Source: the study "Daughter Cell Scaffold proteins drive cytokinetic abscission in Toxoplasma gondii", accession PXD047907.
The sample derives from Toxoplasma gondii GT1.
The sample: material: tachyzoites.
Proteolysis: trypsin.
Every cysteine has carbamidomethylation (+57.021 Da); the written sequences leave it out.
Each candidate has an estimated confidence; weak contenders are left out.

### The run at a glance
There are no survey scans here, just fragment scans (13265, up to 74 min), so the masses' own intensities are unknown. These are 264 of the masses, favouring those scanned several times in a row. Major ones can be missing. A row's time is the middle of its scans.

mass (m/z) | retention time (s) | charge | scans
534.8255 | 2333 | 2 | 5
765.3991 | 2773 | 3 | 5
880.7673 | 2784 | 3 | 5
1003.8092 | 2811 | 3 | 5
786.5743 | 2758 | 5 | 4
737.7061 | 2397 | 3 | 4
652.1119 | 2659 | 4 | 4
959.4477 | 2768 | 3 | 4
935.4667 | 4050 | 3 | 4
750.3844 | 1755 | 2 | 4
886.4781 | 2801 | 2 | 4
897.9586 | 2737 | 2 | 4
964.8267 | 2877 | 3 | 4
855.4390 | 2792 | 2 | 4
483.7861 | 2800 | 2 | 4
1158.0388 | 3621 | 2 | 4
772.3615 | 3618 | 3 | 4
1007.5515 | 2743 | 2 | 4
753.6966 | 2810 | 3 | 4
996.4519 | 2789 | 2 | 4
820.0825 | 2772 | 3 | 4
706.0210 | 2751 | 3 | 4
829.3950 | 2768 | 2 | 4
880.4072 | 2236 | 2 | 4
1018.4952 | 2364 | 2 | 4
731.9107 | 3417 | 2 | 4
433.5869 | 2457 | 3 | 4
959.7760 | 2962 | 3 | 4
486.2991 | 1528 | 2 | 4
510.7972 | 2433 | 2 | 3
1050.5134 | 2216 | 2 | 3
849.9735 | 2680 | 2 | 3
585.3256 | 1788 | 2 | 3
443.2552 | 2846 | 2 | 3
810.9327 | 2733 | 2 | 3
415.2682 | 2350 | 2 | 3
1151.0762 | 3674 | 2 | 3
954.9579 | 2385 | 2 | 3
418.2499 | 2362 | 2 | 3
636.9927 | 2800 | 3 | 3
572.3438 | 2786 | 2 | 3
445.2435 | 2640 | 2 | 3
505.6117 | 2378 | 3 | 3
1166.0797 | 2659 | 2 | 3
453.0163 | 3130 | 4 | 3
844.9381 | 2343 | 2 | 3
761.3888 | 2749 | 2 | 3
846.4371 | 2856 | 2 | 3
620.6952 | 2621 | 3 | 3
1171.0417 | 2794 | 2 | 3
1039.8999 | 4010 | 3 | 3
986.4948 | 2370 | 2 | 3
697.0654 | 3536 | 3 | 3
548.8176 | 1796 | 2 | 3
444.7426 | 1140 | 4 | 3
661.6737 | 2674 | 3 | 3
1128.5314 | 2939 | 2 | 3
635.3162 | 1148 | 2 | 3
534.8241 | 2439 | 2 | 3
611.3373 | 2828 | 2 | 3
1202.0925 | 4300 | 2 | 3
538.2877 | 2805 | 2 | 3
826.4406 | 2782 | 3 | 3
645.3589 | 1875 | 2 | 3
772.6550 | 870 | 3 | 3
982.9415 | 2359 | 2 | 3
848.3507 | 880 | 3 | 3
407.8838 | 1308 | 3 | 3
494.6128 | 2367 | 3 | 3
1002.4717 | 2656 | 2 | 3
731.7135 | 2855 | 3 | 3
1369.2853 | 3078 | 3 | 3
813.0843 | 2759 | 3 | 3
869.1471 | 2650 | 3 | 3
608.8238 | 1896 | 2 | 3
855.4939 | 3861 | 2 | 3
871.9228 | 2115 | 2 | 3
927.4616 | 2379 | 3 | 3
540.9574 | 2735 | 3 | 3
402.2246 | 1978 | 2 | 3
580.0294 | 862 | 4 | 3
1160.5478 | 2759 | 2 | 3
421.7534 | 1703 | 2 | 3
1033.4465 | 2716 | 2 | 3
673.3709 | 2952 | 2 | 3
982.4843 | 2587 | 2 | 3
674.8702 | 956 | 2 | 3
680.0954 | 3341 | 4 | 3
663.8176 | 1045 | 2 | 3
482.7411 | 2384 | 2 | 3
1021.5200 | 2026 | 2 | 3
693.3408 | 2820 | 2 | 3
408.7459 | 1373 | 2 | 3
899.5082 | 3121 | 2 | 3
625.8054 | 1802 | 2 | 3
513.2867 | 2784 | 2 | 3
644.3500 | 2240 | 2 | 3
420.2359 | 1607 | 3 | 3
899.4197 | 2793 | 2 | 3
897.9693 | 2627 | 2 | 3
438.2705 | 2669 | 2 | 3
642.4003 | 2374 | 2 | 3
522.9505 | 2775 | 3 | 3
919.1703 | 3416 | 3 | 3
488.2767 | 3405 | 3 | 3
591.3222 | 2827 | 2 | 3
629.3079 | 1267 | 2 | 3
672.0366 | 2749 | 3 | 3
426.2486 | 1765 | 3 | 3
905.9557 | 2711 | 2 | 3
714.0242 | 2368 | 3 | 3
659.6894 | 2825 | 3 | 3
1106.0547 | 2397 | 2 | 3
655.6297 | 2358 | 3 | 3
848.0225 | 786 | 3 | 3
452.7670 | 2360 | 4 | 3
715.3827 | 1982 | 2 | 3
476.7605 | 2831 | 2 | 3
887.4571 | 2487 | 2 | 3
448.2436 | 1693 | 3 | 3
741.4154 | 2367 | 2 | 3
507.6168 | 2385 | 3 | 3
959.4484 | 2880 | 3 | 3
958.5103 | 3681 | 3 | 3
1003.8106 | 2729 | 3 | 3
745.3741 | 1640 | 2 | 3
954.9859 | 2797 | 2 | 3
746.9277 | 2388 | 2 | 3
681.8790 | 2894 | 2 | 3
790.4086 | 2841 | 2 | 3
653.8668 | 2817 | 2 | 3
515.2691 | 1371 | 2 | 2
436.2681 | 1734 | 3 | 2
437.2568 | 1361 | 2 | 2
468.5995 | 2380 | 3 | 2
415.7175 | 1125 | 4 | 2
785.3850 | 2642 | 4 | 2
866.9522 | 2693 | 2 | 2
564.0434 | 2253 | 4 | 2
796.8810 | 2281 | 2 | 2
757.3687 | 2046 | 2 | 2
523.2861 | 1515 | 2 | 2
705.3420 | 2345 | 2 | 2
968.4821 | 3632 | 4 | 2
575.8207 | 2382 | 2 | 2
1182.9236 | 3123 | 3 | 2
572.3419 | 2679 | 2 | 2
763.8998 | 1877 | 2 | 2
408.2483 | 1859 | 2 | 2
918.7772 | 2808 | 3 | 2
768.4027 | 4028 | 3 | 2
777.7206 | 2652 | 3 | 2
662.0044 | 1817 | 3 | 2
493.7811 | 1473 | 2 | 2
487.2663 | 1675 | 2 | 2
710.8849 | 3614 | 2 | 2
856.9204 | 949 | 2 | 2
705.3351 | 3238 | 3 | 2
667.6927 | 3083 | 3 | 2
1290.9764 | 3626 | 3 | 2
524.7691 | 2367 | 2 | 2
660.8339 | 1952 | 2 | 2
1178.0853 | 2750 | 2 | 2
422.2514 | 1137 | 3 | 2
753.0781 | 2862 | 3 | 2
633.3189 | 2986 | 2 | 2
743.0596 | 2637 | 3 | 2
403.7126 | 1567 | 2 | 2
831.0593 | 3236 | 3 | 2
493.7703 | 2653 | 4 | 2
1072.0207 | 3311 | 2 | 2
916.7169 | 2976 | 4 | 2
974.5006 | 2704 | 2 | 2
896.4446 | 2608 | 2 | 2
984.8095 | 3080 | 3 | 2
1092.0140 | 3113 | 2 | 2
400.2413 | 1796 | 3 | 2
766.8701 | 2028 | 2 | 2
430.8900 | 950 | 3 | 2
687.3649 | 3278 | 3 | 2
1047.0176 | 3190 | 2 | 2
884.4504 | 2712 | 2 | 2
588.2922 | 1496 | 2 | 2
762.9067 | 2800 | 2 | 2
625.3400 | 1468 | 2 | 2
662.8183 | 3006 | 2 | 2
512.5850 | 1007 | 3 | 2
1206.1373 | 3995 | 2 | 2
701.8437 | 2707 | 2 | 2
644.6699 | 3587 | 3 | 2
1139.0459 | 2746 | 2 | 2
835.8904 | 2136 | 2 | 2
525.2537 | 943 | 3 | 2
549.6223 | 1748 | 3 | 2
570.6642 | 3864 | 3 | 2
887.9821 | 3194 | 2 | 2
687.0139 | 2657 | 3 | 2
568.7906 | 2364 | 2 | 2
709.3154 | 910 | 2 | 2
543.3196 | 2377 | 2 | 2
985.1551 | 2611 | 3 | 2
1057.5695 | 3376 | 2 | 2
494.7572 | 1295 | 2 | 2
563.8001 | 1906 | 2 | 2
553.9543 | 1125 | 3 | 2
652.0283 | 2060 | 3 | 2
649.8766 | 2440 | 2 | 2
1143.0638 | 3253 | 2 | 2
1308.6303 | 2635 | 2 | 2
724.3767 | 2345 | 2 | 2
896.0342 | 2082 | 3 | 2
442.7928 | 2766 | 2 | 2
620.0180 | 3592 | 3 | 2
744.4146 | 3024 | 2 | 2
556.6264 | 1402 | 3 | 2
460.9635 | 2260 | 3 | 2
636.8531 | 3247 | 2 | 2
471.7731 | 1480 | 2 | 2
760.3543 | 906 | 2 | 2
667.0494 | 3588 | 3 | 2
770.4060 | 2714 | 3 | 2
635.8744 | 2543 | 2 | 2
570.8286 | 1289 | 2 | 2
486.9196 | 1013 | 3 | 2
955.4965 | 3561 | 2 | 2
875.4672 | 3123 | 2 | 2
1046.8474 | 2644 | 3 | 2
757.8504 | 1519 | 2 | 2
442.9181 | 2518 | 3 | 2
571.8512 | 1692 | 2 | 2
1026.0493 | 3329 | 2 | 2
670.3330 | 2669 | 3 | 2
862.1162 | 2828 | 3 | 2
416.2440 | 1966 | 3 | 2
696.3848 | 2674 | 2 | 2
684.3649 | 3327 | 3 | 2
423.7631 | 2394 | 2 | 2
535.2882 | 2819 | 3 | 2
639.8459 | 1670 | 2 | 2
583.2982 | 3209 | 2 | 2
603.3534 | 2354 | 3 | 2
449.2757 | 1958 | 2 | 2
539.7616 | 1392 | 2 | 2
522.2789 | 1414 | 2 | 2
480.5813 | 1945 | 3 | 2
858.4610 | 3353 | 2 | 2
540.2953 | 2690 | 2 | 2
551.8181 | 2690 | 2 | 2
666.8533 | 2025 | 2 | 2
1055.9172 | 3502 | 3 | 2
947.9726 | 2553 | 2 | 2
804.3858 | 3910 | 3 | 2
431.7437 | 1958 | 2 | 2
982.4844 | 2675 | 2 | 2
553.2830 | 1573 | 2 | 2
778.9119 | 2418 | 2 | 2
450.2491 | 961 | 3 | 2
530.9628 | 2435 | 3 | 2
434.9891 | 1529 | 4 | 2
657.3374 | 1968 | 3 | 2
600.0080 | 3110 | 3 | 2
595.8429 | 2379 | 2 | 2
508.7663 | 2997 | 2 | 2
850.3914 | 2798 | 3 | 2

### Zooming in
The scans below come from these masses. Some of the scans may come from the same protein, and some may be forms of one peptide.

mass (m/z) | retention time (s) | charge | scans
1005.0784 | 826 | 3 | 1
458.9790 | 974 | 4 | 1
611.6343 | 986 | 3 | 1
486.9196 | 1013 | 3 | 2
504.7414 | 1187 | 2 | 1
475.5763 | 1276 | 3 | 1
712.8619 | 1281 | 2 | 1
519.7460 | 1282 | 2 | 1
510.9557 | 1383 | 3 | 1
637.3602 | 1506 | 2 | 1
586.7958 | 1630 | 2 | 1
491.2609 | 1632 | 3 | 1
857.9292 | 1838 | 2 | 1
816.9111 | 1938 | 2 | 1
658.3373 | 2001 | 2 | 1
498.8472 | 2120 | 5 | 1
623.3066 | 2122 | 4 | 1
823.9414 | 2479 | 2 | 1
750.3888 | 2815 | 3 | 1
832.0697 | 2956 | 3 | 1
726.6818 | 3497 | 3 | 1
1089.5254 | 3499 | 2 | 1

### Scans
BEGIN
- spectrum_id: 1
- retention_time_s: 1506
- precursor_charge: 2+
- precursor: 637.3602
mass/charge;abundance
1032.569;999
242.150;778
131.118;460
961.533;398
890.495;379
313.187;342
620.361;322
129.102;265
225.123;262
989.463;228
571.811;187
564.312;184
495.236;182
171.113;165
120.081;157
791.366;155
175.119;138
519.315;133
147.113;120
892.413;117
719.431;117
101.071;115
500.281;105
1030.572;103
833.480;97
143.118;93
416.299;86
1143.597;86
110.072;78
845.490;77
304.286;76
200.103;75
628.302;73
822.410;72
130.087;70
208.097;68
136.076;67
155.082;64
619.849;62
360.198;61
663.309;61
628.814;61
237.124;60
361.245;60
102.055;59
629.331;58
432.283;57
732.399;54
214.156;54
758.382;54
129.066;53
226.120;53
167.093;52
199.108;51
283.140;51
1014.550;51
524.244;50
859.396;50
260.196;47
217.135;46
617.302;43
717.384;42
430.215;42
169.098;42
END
Candidates, best first: {"LQAAGNVTSATLK": 0.99}
From: protein-serine/threonine phosphatase (TGGT1_232340, S7WBN1)
Assigned peaks:
| m/z | ion |
|---|---|
| 101.071 | imm. Q |
| 129.066 | internal AG |
| 129.102 | y1-H2O |
| 130.087 | y1-NH3 |
| 147.113 | y1 |
| 200.103 | internal QA |
| 214.156 | a2 |
| 225.123 | b2-NH3 |
| 242.150 | b2 |
| 260.196 | y2 |
| 313.187 | b3 |
| 361.245 | y3 |
| 432.283 | y4 |
| 519.315 | y5 |
| 571.811 | y12-H2O^2+ |
| 620.361 | y6 |
| 719.431 | y7 |
| 833.480 | y8 |
| 890.495 | y9 |
| 961.533 | y10 |
| 1014.550 | y11-H2O |
| 1032.569 | y11 |
| 1143.597 | y12-NH3 |

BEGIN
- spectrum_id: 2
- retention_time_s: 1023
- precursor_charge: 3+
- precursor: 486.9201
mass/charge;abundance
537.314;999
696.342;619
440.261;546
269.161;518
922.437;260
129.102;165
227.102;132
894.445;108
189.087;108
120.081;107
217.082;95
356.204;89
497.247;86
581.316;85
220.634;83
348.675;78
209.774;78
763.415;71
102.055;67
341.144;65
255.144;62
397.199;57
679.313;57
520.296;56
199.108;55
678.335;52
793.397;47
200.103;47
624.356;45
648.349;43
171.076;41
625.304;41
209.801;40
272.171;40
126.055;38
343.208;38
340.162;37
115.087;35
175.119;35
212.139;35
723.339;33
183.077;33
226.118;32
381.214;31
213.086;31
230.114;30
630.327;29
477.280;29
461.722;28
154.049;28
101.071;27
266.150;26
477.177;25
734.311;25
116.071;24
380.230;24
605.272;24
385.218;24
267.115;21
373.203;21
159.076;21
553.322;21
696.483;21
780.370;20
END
Candidates, best first: {"AQRPQDPEPPAPR": 0.99}
From: Mitochondrial association factor 1 form b1 (MAF1b1, A0A140H546)
Assigned peaks:
| m/z | ion |
|---|---|
| 101.071 | imm. Q |
| 102.055 | imm. E |
| 175.119 | y1 |
| 183.077 | b2-NH3 |
| 199.108 | internal PE-CO |
| 200.103 | b2 |
| 213.086 | internal DP |
| 220.634 | y4^2+ |
| 226.118 | internal PQ |
| 227.102 | internal PE |
| 255.144 | y2-NH3 |
| 266.150 | internal PPA |
| 269.161 | y5^2+ |
| 272.171 | y2 |
| 340.162 | b6-NH3^2+ |
| 341.144 | internal PQD |
| 343.208 | y3 |
| 348.675 | b6^2+ |
| 356.204 | b3 |
| 373.203 | y7-H2O^2+ |
| 397.199 | b7^2+ |
| 440.261 | y4 |
| 461.722 | b8^2+ |
| 497.247 | internal RPQD |
| 537.314 | y5 |
| 553.322 | a5 |
| 581.316 | b5 |
| 630.327 | y11^2+ |
| 648.349 | y6-H2O |
| 678.335 | b6-H2O |
| 679.313 | b6-NH3 |
| 696.342 | b6 |
| 763.415 | y7 |
| 793.397 | b7 |
| 894.445 | a8 |
| 922.437 | b8 |

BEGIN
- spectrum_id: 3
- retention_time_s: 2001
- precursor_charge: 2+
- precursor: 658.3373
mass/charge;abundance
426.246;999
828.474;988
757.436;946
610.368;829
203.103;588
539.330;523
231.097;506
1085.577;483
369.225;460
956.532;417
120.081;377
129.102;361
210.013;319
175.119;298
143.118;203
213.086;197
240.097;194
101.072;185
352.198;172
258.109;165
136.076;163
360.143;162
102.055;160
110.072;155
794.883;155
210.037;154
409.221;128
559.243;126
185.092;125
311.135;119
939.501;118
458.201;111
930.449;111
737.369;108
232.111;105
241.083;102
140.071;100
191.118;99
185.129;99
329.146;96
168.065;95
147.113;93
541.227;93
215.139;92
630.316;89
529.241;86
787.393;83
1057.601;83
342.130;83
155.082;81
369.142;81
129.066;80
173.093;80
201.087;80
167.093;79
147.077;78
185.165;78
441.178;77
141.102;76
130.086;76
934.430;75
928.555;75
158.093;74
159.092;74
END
Candidates, best first: {"TEEQAFALGPPR": 0.99}
From: Mitochondrial association factor 1 form b1 (MAF1b1, A0A140H546)
Assigned peaks:
| m/z | ion |
|---|---|
| 101.072 | imm. Q |
| 102.055 | imm. E |
| 120.081 | imm. F |
| 155.082 | internal GP |
| 158.093 | y1-NH3 |
| 175.119 | y1 |
| 185.129 | internal AL |
| 203.103 | a2 |
| 213.086 | b2-H2O |
| 231.097 | b2 |
| 240.097 | internal EQ-H2O |
| 258.109 | internal EQ |
| 311.135 | internal EQA-H2O |
| 329.146 | internal EQA |
| 342.130 | b3-H2O |
| 352.198 | y3-NH3 |
| 360.143 | b3 |
| 369.225 | y3 |
| 409.221 | y4-NH3 |
| 426.246 | y4 |
| 539.330 | y5 |
| 541.227 | b5-H2O |
| 610.368 | y6 |
| 757.436 | y7 |
| 828.474 | y8 |
| 939.501 | y9-NH3 |
| 956.532 | y9 |
| 1085.577 | y10 |

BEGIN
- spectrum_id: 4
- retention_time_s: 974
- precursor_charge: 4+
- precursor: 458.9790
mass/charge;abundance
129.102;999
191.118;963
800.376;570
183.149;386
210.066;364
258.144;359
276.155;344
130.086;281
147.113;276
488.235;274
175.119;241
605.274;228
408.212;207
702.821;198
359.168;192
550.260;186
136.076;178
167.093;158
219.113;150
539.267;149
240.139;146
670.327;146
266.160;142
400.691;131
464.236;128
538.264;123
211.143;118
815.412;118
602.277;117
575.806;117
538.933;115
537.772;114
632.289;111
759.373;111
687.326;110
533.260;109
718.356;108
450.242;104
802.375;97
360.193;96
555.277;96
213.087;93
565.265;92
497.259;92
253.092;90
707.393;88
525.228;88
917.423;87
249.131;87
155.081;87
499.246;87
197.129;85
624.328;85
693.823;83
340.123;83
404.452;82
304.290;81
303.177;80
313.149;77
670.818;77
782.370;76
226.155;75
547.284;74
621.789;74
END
Candidates, best first: {"AFPLSHDHKPTNPDEK": 0.99}
From: protein-serine/threonine phosphatase (TGGT1_232340, S7WBN1)
Assigned peaks:
| m/z | ion |
|---|---|
| 129.102 | y1-H2O |
| 130.086 | y1-NH3 |
| 147.113 | y1 |
| 191.118 | a2 |
| 219.113 | b2 |
| 258.144 | y2-H2O |
| 276.155 | y2 |
| 313.149 | internal PTN |
| 340.123 | internal SHD |
| 400.691 | y7^2+ |
| 404.452 | y14^4+ |
| 488.235 | y4 |
| 525.228 | internal PTNPD |
| 538.933 | y14^3+ |
| 539.267 | y14^3+ iso1 |
| 550.260 | internal PLSHD |
| 602.277 | y5 |
| 693.823 | y12-H2O^2+ |
| 702.821 | y12^2+ |
| 759.373 | y13^2+ |
| 782.370 | y7-H2O |
| 800.376 | y7 |

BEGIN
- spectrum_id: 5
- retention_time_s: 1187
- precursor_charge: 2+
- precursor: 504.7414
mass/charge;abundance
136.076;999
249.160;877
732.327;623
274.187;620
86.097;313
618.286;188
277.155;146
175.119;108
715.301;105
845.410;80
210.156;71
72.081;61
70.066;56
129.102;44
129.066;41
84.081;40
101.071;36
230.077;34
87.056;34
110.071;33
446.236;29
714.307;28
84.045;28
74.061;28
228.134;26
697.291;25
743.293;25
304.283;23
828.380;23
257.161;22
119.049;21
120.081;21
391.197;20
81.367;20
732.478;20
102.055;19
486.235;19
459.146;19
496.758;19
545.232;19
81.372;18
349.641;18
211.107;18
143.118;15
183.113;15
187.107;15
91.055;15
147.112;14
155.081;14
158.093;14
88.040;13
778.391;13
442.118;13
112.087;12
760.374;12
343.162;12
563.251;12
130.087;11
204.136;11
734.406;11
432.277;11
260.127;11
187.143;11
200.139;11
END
Candidates, best first: {"YLNDGGDVR": 0.99}
From: protein-serine/threonine phosphatase (TGGT1_232340, S7WBN1)
Assigned peaks:
| m/z | ion |
|---|---|
| 72.081 | imm. V |
| 86.097 | imm. L/I |
| 87.056 | imm. N |
| 88.040 | imm. D |
| 112.087 | imm. R-NH3 |
| 136.076 | imm. Y |
| 158.093 | y1-NH3 |
| 175.119 | y1 |
| 200.139 | internal LN-CO |
| 228.134 | internal LN |
| 230.077 | internal ND |
| 249.160 | a2 |
| 257.161 | y2-NH3 |
| 274.187 | y2 |
| 277.155 | b2 |
| 343.162 | internal LND |
| 391.197 | b3 |
| 446.236 | y4 |
| 486.235 | y5-NH3 |
| 545.232 | b5-H2O |
| 563.251 | b5 |
| 618.286 | y6 |
| 715.301 | y7-NH3 |
| 732.327 | y7 |
| 828.380 | y8-NH3 |
| 845.410 | y8 |

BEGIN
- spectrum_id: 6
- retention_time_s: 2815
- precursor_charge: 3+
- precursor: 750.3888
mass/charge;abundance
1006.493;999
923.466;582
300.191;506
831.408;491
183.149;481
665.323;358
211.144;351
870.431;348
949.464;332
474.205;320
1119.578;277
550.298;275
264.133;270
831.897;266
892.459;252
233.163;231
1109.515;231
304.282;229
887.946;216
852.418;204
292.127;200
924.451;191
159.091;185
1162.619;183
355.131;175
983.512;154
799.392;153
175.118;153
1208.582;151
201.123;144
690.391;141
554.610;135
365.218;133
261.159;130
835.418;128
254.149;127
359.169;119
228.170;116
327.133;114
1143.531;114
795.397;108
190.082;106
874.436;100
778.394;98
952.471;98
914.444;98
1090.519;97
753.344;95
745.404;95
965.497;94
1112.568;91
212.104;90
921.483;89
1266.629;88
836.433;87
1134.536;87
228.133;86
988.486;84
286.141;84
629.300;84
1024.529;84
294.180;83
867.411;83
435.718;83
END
Candidates, best first: {"VATVDAGANALFIGGGGLN[Deamidated]GQFAK": 0.90}
From: Mitochondrial association factor 1 form b1 (MAF1b1, A0A140H546) (or a close relative)
Assigned peaks:
| m/z | ion |
|---|---|
| 201.123 | y2-NH3 |
| 228.133 | internal IGG |
| 254.149 | b3-H2O |
| 286.141 | internal VDA |
| 365.218 | y3 |
| 550.298 | y5 |
| 665.323 | y6 |
| 799.392 | b9 |
| 852.418 | b10-H2O |
| 870.431 | b10 |
| 949.464 | y10 |
| 965.497 | b11-H2O |
| 983.512 | b11 |
| 1006.493 | y11 |
| 1112.568 | b12-H2O |
| 1119.578 | y12 |

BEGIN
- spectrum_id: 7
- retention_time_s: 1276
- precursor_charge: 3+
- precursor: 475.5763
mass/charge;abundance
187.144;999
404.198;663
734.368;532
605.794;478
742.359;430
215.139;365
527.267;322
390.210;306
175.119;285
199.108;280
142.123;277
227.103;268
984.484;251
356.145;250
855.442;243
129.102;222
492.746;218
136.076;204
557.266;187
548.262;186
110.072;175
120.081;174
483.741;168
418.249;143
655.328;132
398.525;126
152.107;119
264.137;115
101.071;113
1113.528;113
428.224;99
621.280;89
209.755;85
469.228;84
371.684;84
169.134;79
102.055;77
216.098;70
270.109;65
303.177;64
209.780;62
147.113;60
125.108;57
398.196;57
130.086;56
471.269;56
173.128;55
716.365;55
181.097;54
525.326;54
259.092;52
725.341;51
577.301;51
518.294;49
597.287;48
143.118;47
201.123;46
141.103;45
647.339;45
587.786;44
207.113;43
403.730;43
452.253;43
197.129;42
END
Candidates, best first: {"LTPEELSQHSQR": 0.99}
From: Mitochondrial association factor 1 form b1 (MAF1b1, A0A140H546)
Assigned peaks:
| m/z | ion |
|---|---|
| 101.071 | imm. Q |
| 102.055 | imm. E |
| 110.072 | imm. H |
| 173.128 | internal LS-CO |
| 175.119 | y1 |
| 181.097 | internal TP-H2O |
| 187.144 | a2 |
| 197.129 | b2-H2O |
| 199.108 | internal TP |
| 201.123 | internal LS |
| 215.139 | b2 |
| 216.098 | internal SQ |
| 227.103 | internal PE |
| 259.092 | internal EE |
| 264.137 | y4^2+ |
| 303.177 | y2 |
| 356.145 | internal PEE |
| 371.684 | y6^2+ |
| 390.210 | y3 |
| 404.198 | y10^3+ |
| 428.224 | y7^2+ |
| 469.228 | internal PEEL |
| 483.741 | y8-H2O^2+ |
| 492.746 | y8^2+ |
| 527.267 | y4 |
| 548.262 | y9-H2O^2+ |
| 557.266 | y9^2+ |
| 597.287 | y10-NH3^2+ |
| 605.794 | y10^2+ |
| 655.328 | y5 |
| 742.359 | y6 |
| 855.442 | y7 |
| 984.484 | y8 |
| 1113.528 | y9 |

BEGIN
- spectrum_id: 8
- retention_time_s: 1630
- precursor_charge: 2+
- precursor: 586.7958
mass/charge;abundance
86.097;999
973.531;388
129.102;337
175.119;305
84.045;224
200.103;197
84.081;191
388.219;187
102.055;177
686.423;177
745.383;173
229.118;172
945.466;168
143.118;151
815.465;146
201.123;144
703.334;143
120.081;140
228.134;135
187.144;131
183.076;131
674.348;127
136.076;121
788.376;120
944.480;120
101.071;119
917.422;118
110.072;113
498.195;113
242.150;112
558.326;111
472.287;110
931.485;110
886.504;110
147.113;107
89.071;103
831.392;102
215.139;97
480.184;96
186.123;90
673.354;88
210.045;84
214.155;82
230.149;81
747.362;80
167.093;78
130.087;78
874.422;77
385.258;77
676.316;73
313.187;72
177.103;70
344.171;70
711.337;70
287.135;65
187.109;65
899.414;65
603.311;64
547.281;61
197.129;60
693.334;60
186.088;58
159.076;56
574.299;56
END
Candidates, best first: {"LNAEAAALEDR": 0.99}
From: Uncharacterized protein (TGGT1_305610, S7UI56)
Assigned peaks:
| m/z | ion |
|---|---|
| 84.045 | imm. E-H2O |
| 86.097 | imm. L/I |
| 102.055 | imm. E |
| 175.119 | y1 |
| 228.134 | b2 |
| 603.311 | y5 |
| 674.348 | y6 |
| 745.383 | y7 |
| 874.422 | y8 |
| 945.466 | y9 |

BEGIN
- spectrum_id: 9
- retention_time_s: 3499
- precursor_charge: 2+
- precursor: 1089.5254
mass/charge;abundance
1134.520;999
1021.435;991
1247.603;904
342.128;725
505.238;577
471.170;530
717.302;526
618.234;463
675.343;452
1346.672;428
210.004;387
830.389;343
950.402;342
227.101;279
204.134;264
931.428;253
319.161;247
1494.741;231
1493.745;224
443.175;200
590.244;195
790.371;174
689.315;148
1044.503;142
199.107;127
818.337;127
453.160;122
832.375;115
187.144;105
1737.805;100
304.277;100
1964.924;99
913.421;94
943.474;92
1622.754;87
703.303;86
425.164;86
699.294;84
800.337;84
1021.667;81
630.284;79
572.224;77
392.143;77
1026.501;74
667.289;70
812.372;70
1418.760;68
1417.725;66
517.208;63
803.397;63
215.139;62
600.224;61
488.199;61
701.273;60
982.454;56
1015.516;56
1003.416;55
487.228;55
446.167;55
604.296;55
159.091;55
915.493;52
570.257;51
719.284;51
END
Candidates, best first: {"ITPEDEFVIIACDGIWDGK": 0.99}
From: protein-serine/threonine phosphatase (TGGT1_232340, S7WBN1)
Assigned peaks:
| m/z | ion |
|---|---|
| 159.091 | imm. W |
| 187.144 | a2 |
| 199.107 | internal TP |
| 204.134 | y2 |
| 215.139 | b2 |
| 227.101 | internal PE |
| 319.161 | y3 |
| 342.128 | internal PED |
| 392.143 | internal DEF |
| 443.175 | internal TPED |
| 446.167 | internal CDGI |
| 471.170 | internal PEDE |
| 487.228 | y4-H2O |
| 505.238 | y4 |
| 618.234 | internal PEDEF |
| 667.289 | b6-H2O |
| 675.343 | y6 |
| 717.302 | internal PEDEFV |
| 790.371 | y7 |
| 832.375 | b7 |
| 913.421 | b8-H2O |
| 931.428 | b8 |
| 950.402 | y8 |
| 982.454 | y17^2+ |
| 1003.416 | y9-H2O |
| 1021.435 | y9 |
| 1026.501 | b9-H2O |
| 1134.520 | y10 |
| 1247.603 | y11 |
| 1346.672 | y12 |
| 1493.745 | y13 |
| 1494.741 | y13 iso1 |
| 1737.805 | y15 |

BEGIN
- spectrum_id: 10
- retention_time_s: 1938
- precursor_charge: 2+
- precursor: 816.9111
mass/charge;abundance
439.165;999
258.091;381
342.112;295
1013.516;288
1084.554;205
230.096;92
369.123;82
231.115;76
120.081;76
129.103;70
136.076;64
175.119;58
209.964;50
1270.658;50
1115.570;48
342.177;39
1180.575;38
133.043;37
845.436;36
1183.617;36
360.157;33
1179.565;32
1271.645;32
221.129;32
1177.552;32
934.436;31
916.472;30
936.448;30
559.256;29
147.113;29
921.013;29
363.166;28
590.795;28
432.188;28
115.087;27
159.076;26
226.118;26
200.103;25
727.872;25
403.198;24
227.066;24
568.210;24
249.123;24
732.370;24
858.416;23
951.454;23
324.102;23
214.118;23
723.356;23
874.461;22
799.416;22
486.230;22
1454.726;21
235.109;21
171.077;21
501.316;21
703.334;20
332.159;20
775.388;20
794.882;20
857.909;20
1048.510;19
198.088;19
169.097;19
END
Candidates, best first: {"YAQSVAPASAAASPWR": 0.99}
From: Proteasome activator Blm10 mid region domain-containing protein (TGGT1_242890, S7W791)
Assigned peaks:
| m/z | ion |
|---|---|
| 136.076 | imm. Y |
| 175.119 | y1 |
| 214.118 | internal AAA |
| 235.109 | b2 |
| 363.166 | b3 |
| 432.188 | b4-H2O |
| 845.436 | y8 |
| 916.472 | y9 |
| 1013.516 | y10 |
| 1084.554 | y11 |
| 1183.617 | y12 |
| 1270.658 | y13 |

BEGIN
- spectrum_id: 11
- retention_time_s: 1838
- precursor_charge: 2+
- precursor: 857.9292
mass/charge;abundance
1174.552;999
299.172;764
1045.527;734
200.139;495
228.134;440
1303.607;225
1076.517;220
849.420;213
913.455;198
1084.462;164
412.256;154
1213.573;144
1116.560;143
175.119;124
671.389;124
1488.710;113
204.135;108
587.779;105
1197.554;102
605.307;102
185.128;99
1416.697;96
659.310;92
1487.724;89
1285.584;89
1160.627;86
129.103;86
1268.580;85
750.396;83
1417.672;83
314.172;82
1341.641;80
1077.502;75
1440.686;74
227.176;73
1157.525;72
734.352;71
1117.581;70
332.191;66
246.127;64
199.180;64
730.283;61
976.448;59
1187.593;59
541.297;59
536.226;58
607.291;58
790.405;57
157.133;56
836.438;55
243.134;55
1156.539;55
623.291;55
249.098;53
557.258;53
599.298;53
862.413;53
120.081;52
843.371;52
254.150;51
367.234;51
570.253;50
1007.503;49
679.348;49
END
Candidates, best first: {"LLADDAAPSASGEQTLR": 0.90}
From: Proteasome activator Blm10 mid region domain-containing protein (TGGT1_242890, S7W791)
Assigned peaks:
| m/z | ion |
|---|---|
| 175.119 | y1 |
| 199.180 | a2 |
| 227.176 | b2 |
| 599.298 | b6 |
| 790.405 | y7 |
| 849.420 | p-NH3^2+ |
| 1045.527 | y10 |
| 1116.560 | y11 |
| 1187.593 | y12 |
| 1285.584 | y13-NH3 |
| 1417.672 | y14 |
| 1488.710 | y15 |

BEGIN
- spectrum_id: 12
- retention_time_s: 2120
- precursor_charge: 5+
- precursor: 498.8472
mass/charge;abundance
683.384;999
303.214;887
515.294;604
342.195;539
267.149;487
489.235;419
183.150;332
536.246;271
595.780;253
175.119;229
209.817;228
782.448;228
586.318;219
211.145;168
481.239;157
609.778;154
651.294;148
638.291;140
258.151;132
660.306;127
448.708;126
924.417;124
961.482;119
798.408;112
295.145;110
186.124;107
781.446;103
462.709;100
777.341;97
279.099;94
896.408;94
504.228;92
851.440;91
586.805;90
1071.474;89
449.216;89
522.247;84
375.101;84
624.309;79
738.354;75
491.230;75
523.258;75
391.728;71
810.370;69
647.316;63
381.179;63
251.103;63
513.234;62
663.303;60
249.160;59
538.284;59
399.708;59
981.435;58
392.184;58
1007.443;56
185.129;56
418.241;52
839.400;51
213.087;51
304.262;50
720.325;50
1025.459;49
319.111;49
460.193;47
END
Candidates, best first: {"FFGPSHHFGGFTPLYDPAPDKR": 0.99}
From: Mitochondrial association factor 1 form b1 (MAF1b1, A0A140H546)
Assigned peaks:
| m/z | ion |
|---|---|
| 175.119 | y1 |
| 183.150 | internal PL-CO |
| 211.145 | internal PL |
| 213.087 | internal DP |
| 251.103 | internal YD-CO |
| 258.151 | y4^2+ |
| 267.149 | a2 |
| 279.099 | internal YD |
| 295.145 | b2 |
| 303.214 | y2 |
| 342.195 | y6^2+ |
| 381.179 | internal DPAP |
| 392.184 | internal LYD |
| 399.708 | y7^2+ |
| 418.241 | y3 |
| 449.216 | b4 |
| 481.239 | y8^2+ |
| 489.235 | internal PLYD |
| 515.294 | y4 |
| 536.246 | b5 |
| 609.778 | b11^2+ |
| 651.294 | b12-H2O^2+ |
| 660.306 | b12^2+ |
| 663.303 | internal PSHHFG |
| 683.384 | y6 |
| 798.408 | y7 |
| 810.370 | b7 |
| 961.482 | y8 |
| 1071.474 | b10 |

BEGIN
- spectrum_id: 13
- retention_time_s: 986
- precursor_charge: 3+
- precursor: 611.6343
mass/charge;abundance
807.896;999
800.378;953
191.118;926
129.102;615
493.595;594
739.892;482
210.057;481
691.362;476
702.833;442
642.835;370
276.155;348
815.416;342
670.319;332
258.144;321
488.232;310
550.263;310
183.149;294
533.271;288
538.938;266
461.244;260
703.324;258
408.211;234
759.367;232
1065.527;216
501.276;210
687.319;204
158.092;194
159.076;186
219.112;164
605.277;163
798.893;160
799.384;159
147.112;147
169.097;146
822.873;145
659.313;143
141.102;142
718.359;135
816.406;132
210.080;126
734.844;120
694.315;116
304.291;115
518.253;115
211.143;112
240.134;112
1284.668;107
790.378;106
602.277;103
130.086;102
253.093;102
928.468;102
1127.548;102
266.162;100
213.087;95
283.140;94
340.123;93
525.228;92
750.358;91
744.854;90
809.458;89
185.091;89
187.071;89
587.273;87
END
Same neutral mass as scan 4, at another charge and at about the same time. Recurring here: scan 4's b2, y1, y2, y4, y5, y7, y12^2+ and y13^2+.
Candidates, best first: {"AFPLSHDHKPTNPDEK": 0.99}
From: protein-serine/threonine phosphatase (TGGT1_232340, S7WBN1)
Assigned peaks:
| m/z | ion |
|---|---|
| 129.102 | y1-H2O |
| 130.086 | y1-NH3 |
| 147.112 | y1 |
| 183.149 | internal PL-CO |
| 185.091 | internal PD-CO |
| 191.118 | a2 |
| 211.143 | internal PL |
| 213.087 | internal PD |
| 219.112 | b2 |
| 253.093 | internal HD |
| 258.144 | y2-H2O |
| 266.162 | internal HK |
| 276.155 | y2 |
| 340.123 | internal SHD |
| 488.232 | y4 |
| 525.228 | internal PTNPD |
| 533.271 | y9^2+ |
| 550.263 | internal PLSHD |
| 602.277 | y5 |
| 659.313 | y11^2+ |
| 687.319 | internal PLSHDH |
| 694.315 | y12-NH3^2+ |
| 702.833 | y12^2+ |
| 703.324 | y6 |
| 750.358 | b7-H2O |
| 759.367 | y13^2+ |
| 798.893 | y14-H2O^2+ |
| 799.384 | y14-NH3^2+ |
| 800.378 | y7 |
| 807.896 | y14^2+ |
| 928.468 | y8 |
| 1065.527 | y9 |

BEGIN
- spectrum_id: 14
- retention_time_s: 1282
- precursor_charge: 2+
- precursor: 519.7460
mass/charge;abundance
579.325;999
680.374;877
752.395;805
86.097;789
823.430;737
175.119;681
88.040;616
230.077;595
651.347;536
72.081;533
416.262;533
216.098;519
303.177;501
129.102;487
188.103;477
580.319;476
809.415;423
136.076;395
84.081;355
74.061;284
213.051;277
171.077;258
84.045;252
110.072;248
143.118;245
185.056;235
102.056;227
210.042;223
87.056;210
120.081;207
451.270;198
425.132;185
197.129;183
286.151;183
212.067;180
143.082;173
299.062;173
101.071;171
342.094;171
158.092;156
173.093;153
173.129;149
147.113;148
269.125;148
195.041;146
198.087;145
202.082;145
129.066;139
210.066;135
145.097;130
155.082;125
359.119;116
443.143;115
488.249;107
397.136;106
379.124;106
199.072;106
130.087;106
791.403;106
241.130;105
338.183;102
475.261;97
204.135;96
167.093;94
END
Candidates, best first: {"DNETYIQR": 0.99}
From: protein-serine/threonine phosphatase (TGGT1_232340, S7WBN1)
Assigned peaks:
| m/z | ion |
|---|---|
| 74.061 | imm. T |
| 84.045 | imm. E-H2O |
| 86.097 | imm. L/I |
| 87.056 | imm. N |
| 88.040 | a1 |
| 101.071 | imm. Q |
| 102.056 | imm. E |
| 136.076 | imm. Y |
| 158.092 | y1-NH3 |
| 175.119 | y1 |
| 202.082 | a2 |
| 212.067 | b2-H2O |
| 213.051 | b2-NH3 |
| 230.077 | b2 |
| 286.151 | y2-NH3 |
| 303.177 | y2 |
| 342.094 | b3-NH3 |
| 359.119 | b3 |
| 416.262 | y3 |
| 443.143 | b4-NH3 |
| 579.325 | y4 |
| 680.374 | y5 |
| 791.403 | y6-H2O |
| 809.415 | y6 |
Further peaks fit a co-eluting peptide: NTATAEIYR [z=2] - b2 216.098, y2 338.183, y3 451.270, y5 651.347, y6 752.395, y7 823.430

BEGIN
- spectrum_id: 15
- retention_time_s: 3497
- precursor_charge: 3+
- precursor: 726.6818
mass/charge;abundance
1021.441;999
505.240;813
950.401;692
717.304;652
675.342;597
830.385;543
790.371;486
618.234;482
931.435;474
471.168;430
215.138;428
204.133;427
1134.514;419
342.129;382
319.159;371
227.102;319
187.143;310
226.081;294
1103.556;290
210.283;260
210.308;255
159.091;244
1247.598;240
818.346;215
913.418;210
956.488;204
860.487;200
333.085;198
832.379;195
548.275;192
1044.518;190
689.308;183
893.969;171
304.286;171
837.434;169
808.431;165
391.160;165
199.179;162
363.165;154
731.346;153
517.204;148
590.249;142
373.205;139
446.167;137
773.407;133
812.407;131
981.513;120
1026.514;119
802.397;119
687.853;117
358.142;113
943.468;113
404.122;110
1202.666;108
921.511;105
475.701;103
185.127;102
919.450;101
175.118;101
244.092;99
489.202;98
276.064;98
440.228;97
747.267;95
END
The same neutral mass as scan 9, in a different charge state and at about the same time. The peaks in common include scan 9's y3, y4, y6, y7, y8, y9, y10 and y11.
Candidates, best first: {"ITPEDEFVIIACDGIWDGK": 0.99}
From: protein-serine/threonine phosphatase (TGGT1_232340, S7WBN1)
Assigned peaks:
| m/z | ion |
|---|---|
| 159.091 | imm. W |
| 185.127 | internal IA |
| 187.143 | a2 |
| 204.133 | y2 |
| 215.138 | b2 |
| 227.102 | internal PE |
| 276.064 | internal CD |
| 319.159 | y3 |
| 333.085 | internal CDG |
| 342.129 | internal PED |
| 404.122 | internal ACDG |
| 446.167 | internal CDGI |
| 471.168 | internal PEDE |
| 475.701 | y8^2+ |
| 505.240 | y4 |
| 618.234 | internal PEDEF |
| 675.342 | y6 |
| 717.304 | internal PEDEFV |
| 790.371 | y7 |
| 832.379 | b7 |
| 913.418 | b8-H2O |
| 931.435 | b8 |
| 950.401 | y8 |
| 1021.441 | y9 |
| 1026.514 | b9-H2O |
| 1044.518 | b9 |
| 1134.514 | y10 |
| 1247.598 | y11 |

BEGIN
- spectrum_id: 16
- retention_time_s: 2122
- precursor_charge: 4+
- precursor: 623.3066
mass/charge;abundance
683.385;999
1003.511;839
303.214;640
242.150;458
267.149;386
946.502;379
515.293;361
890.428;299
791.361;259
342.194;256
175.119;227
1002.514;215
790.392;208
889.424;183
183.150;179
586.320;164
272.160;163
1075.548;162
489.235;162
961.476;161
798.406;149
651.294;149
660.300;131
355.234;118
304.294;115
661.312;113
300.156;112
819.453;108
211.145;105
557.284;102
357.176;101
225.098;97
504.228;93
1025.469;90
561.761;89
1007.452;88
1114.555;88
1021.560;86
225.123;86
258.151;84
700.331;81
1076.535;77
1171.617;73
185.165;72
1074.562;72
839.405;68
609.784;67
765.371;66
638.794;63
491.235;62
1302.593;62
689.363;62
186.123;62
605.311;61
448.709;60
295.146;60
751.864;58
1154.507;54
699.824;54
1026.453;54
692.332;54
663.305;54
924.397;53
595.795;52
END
Same neutral mass as scan 12, at another charge and at about the same time. The peaks in common include scan 12's y1, y2, y4, y4^2+, y6, y6^2+, y7 and y8.
Candidates, best first: {"FFGPSHHFGGFTPLYDPAPDKR": 0.99}
From: Mitochondrial association factor 1 form b1 (MAF1b1, A0A140H546)
Assigned peaks:
| m/z | ion |
|---|---|
| 175.119 | y1 |
| 258.151 | y4^2+ |
| 267.149 | a2 |
| 295.146 | b2 |
| 303.214 | y2 |
| 342.194 | y6^2+ |
| 489.235 | internal PLYD |
| 515.293 | y4 |
| 609.784 | b11^2+ |
| 651.294 | b12-H2O^2+ |
| 660.300 | b12^2+ |
| 663.305 | internal PSHHFG |
| 683.385 | y6 |
| 699.824 | b13-H2O^2+ |
| 700.331 | b13-H2O^2+ iso1 |
| 765.371 | b14^2+ |
| 798.406 | y7 |
| 961.476 | y8 |
| 1074.562 | y9 |
| 1171.617 | y10 |
Further peaks fit a co-eluting peptide: IQLVEEELDR [z=2] - b2 242.150, b3 355.234, y5 661.312, y7 889.424, y8 1002.514

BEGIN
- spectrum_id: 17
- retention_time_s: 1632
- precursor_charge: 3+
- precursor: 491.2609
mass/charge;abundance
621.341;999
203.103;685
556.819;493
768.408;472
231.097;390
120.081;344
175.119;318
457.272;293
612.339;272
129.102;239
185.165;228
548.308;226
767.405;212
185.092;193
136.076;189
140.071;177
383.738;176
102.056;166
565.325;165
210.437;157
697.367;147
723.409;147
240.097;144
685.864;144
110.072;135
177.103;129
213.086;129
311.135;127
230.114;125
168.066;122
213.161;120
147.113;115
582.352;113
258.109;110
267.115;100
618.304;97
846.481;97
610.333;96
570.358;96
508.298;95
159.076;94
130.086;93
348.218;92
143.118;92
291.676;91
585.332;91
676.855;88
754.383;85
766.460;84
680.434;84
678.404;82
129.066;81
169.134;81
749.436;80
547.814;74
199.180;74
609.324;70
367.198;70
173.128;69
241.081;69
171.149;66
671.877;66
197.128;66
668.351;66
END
Compared with scan 3, the neutral mass is about 156.10 Da heavier. Recurring here: scan 3's b2 and y1. Moved by the same mass: scan 3's y4 to 582.352 (y5 here), y6 to 766.460 (y7 here).
Candidates, best first: {"TEEQAFALGPPRR": 0.99}
From: Mitochondrial association factor 1 form b1 (MAF1b1, A0A140H546)
Assigned peaks:
| m/z | ion |
|---|---|
| 102.056 | imm. E |
| 120.081 | imm. F |
| 175.119 | y1 |
| 203.103 | a2 |
| 213.086 | b2-H2O |
| 230.114 | internal EQ-CO |
| 231.097 | b2 |
| 240.097 | internal EQ-H2O |
| 258.109 | internal EQ |
| 291.676 | y5^2+ |
| 348.218 | y6^2+ |
| 383.738 | y7^2+ |
| 457.272 | y8^2+ |
| 508.298 | y4-NH3 |
| 548.308 | y10-NH3^2+ |
| 556.819 | y10^2+ |
| 565.325 | y5-NH3 |
| 582.352 | y5 |
| 612.339 | y11-H2O^2+ |
| 621.341 | y11^2+ |
| 676.855 | y12-H2O^2+ |
| 678.404 | y6-NH3 |
| 685.864 | y12^2+ |
| 749.436 | y7-NH3 |
| 766.460 | y7 |

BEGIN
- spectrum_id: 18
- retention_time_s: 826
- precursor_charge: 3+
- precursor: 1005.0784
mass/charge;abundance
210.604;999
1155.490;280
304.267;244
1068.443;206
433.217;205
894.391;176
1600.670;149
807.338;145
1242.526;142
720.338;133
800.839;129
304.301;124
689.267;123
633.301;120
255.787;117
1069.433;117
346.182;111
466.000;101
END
Candidates, best first: {"SPSSSSSSPSSSSSSSPSSSSSSSSSSAESGGGR": 0.90}
From: Proteasome activator Blm10 mid region domain-containing protein (TGGT1_242890, S7W791)
Assigned peaks:
| m/z | ion |
|---|---|
| 346.182 | y4 |
| 433.217 | y5 |
| 633.301 | y7 |
| 689.267 | b8-H2O |
| 720.338 | y8 |
| 800.839 | y18^2+ |
| 894.391 | y10 |
| 1068.443 | y12 |
| 1155.490 | y13 |
| 1242.526 | y14 |
| 1600.670 | y18 |

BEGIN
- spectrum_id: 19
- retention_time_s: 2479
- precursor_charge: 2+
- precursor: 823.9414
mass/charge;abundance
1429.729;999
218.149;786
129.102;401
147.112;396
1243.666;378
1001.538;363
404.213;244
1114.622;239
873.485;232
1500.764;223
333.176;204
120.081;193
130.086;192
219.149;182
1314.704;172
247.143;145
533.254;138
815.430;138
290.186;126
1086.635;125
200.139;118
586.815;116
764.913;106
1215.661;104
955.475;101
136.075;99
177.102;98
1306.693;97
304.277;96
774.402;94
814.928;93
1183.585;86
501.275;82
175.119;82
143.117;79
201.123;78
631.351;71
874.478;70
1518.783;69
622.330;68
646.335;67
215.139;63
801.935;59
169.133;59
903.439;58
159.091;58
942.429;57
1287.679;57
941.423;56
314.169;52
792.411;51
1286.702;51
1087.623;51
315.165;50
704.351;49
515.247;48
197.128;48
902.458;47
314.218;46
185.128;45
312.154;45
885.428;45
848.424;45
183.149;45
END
Candidates, best first: {"VFLDRLEQIEADAK": 0.99}
From: protein-serine/threonine phosphatase (TGGT1_232340, S7WBN1)
Assigned peaks:
| m/z | ion |
|---|---|
| 120.081 | imm. F |
| 129.102 | y1-H2O |
| 130.086 | y1-NH3 |
| 147.112 | y1 |
| 200.139 | y2-H2O |
| 201.123 | y2-NH3 |
| 218.149 | y2 |
| 219.149 | a2 |
| 247.143 | b2 |
| 314.169 | internal IEA |
| 315.165 | y3-H2O |
| 333.176 | y3 |
| 404.213 | y4 |
| 501.275 | b8^2+ |
| 515.247 | y5-H2O |
| 533.254 | y5 |
| 586.815 | y10^2+ |
| 622.330 | b10^2+ |
| 631.351 | b5 |
| 646.335 | y6 |
| 774.402 | y7 |
| 814.928 | p-H2O^2+ |
| 815.430 | p-NH3^2+ |
| 873.485 | b7 |
| 885.428 | y8-H2O |
| 903.439 | y8 |
| 1001.538 | b8 |
| 1114.622 | b9 |
| 1243.666 | b10 |
| 1286.702 | a11 |
| 1314.704 | b11 |
| 1429.729 | b12 |
| 1500.764 | b13 |

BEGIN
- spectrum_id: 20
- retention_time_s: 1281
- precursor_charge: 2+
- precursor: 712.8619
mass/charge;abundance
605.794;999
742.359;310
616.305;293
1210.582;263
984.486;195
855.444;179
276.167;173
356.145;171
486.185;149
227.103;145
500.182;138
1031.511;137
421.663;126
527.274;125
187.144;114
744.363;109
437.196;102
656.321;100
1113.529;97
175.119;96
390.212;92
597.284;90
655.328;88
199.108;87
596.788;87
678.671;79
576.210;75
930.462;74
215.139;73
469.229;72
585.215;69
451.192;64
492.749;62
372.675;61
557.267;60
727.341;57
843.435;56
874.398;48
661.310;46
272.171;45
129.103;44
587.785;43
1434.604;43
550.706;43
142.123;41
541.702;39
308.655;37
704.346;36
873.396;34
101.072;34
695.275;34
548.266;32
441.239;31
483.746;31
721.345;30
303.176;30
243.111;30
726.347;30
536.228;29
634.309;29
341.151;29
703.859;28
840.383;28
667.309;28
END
The same neutral mass as scan 7, at another charge and at about the same time. Shared peaks include scan 7's y5, y6, y7, y8, y8^2+, y9, y9^2+ and y10^2+.
Candidates, best first: {"LTPEELSQHSQR": 0.99}
From: Mitochondrial association factor 1 form b1 (MAF1b1, A0A140H546)
Assigned peaks:
| m/z | ion |
|---|---|
| 101.072 | imm. Q |
| 175.119 | y1 |
| 187.144 | a2 |
| 199.108 | internal TP |
| 215.139 | b2 |
| 227.103 | internal PE |
| 303.176 | y2 |
| 356.145 | internal PEE |
| 390.212 | y3 |
| 441.239 | b4 |
| 469.229 | internal PEEL |
| 483.746 | y8-H2O^2+ |
| 492.749 | y8^2+ |
| 527.274 | y4 |
| 548.266 | y9-H2O^2+ |
| 557.267 | y9^2+ |
| 596.788 | y10-H2O^2+ |
| 597.284 | y10-NH3^2+ |
| 605.794 | y10^2+ |
| 655.328 | y5 |
| 656.321 | y11^2+ |
| 703.859 | p-H2O^2+ |
| 704.346 | p-NH3^2+ |
| 742.359 | y6 |
| 855.444 | y7 |
| 984.486 | y8 |
| 1113.529 | y9 |
| 1210.582 | y10 |

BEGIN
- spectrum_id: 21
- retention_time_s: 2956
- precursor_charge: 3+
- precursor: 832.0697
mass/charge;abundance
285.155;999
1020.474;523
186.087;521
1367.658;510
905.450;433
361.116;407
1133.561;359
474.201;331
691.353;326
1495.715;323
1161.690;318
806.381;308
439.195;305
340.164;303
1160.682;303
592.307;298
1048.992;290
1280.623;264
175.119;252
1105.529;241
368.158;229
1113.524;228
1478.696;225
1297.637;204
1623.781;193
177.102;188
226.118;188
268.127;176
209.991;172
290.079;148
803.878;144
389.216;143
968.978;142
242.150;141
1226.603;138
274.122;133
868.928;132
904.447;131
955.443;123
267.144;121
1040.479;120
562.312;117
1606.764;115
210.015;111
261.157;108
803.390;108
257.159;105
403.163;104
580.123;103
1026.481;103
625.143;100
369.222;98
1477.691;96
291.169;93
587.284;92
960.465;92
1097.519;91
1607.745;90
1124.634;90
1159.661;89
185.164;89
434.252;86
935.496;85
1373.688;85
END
Candidates, best first: {"NAVLCEALQQSFLDVDEQMKR": 0.99}
From: protein-serine/threonine phosphatase (TGGT1_232340, S7WBN1)
Assigned peaks:
| m/z | ion |
|---|---|
| 175.119 | y1 |
| 186.087 | b2 |
| 242.150 | internal LQ |
| 257.159 | a3 |
| 261.157 | internal FL |
| 267.144 | b3-H2O |
| 268.127 | b3-NH3 |
| 274.122 | internal LC |
| 285.155 | b3 |
| 290.079 | internal CE |
| 361.116 | internal CEA |
| 403.163 | internal LCE |
| 434.252 | y3 |
| 474.201 | internal LCEA |
| 562.312 | y4 |
| 691.353 | y5 |
| 803.390 | y13-H2O^2+ |
| 803.878 | y13-NH3^2+ |
| 806.381 | y6 |
| 868.928 | y14^2+ |
| 904.447 | y15^2+ |
| 905.450 | y7 |
| 960.465 | y16-NH3^2+ |
| 968.978 | y16^2+ |
| 1020.474 | y8 |
| 1040.479 | y17-NH3^2+ |
| 1048.992 | y17^2+ |
| 1105.529 | y18^2+ |
| 1133.561 | y9 |
| 1280.623 | y10 |
| 1367.658 | y11 |
| 1478.696 | y12-NH3 |
| 1495.715 | y12 |
| 1606.764 | y13-NH3 |
| 1623.781 | y13 |

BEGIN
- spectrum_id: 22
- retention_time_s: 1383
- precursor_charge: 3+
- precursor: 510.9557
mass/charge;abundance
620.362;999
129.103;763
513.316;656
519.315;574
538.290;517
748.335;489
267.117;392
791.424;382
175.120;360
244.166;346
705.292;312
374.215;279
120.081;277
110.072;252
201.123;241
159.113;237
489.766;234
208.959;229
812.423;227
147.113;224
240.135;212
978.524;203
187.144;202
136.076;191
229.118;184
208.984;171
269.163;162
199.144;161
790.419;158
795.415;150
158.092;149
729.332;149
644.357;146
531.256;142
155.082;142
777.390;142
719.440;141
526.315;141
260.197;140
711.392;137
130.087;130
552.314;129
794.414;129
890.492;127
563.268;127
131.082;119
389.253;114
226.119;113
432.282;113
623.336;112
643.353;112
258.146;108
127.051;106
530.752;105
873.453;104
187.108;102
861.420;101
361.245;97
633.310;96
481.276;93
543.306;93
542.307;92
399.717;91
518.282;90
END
Against scan 1, this peptide measures about 257.14 Da heavier. Recurring here: that scan's y1, y2, y3, y4, y5, y6 and y9.
Candidates, best first: {"EKLQAAGNVTSATLK": 0.99}
From: protein-serine/threonine phosphatase (TGGT1_232340, S7WBN1)
Assigned peaks:
| m/z | ion |
|---|---|
| 129.103 | y1-H2O |
| 130.087 | y1-NH3 |
| 147.113 | y1 |
| 240.135 | b2-H2O |
| 258.146 | b2 |
| 260.197 | y2 |
| 361.245 | y3 |
| 432.282 | y4 |
| 519.315 | y5 |
| 552.314 | b5-H2O |
| 620.362 | y6 |
| 794.414 | b8-H2O |
| 812.423 | b8 |
| 890.492 | y9 |

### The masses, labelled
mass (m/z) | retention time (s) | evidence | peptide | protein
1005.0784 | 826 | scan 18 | SPSSSSSSPSSSSSSSPSSSSSSSSSSAESGGGR | Proteasome activator Blm10 mid region domain-containing protein (S7W791)
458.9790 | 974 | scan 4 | AFPLSHDHKPTNPDEK | protein-serine/threonine phosphatase (S7WBN1)
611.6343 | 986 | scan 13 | AFPLSHDHKPTNPDEK | protein-serine/threonine phosphatase (S7WBN1)
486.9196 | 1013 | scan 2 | AQRPQDPEPPAPR | MAF1b1
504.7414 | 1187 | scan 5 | YLNDGGDVR | protein-serine/threonine phosphatase (S7WBN1)
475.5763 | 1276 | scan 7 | LTPEELSQHSQR | MAF1b1
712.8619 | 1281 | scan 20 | LTPEELSQHSQR | MAF1b1
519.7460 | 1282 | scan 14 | DNETYIQR | protein-serine/threonine phosphatase (S7WBN1)
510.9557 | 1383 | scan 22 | EKLQAAGNVTSATLK | protein-serine/threonine phosphatase (S7WBN1)
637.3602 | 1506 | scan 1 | LQAAGNVTSATLK | protein-serine/threonine phosphatase (S7WBN1)
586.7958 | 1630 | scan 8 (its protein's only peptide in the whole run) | LNAEAAALEDR | Uncharacterized protein (S7UI56) (rests on one peptide)
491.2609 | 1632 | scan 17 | TEEQAFALGPPRR | MAF1b1
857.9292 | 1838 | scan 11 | LLADDAAPSASGEQTLR | Proteasome activator Blm10 mid region domain-containing protein (S7W791)
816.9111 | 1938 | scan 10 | YAQSVAPASAAASPWR | Proteasome activator Blm10 mid region domain-containing protein (S7W791)
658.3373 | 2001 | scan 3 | TEEQAFALGPPR | MAF1b1
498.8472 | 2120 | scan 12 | FFGPSHHFGGFTPLYDPAPDKR | MAF1b1
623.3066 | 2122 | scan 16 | FFGPSHHFGGFTPLYDPAPDKR | MAF1b1
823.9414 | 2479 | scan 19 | VFLDRLEQIEADAK | protein-serine/threonine phosphatase (S7WBN1)
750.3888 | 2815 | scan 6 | VATVDAGANALFIGGGGLN[Deamidated]GQFAK | MAF1b1 (or a close relative)
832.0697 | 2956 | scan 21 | NAVLCEALQQSFLDVDEQMKR | protein-serine/threonine phosphatase (S7WBN1)
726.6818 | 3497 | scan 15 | ITPEDEFVIIACDGIWDGK | protein-serine/threonine phosphatase (S7WBN1)
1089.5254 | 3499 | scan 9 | ITPEDEFVIIACDGIWDGK | protein-serine/threonine phosphatase (S7WBN1)

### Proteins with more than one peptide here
- Scans 1, 4, 5, 9, 13, 14, 15, 19, 21 and 22: 8 peptides of protein-serine/threonine phosphatase (TGGT1_232340, S7WBN1). These scans cover residues 107-120, 146-166, 186-202, 362-377, 431-449 and 460-474 of its 547 residues.
- Scans 2, 3, 6, 7, 12, 16, 17 and 20: 6 peptides of Mitochondrial association factor 1 form b1 (MAF1b1, A0A140H546). These scans cover residues 62-74, 121-133, 188-233 and 246-257 of its 446 residues. 1 of the peptides could also come from a close relative.
- Scans 10, 11 and 18: 3 peptides of Proteasome activator Blm10 mid region domain-containing protein (TGGT1_242890, S7W791). These scans cover residues 276-291, 1228-1244 and 2515-2548 of its 3144 residues.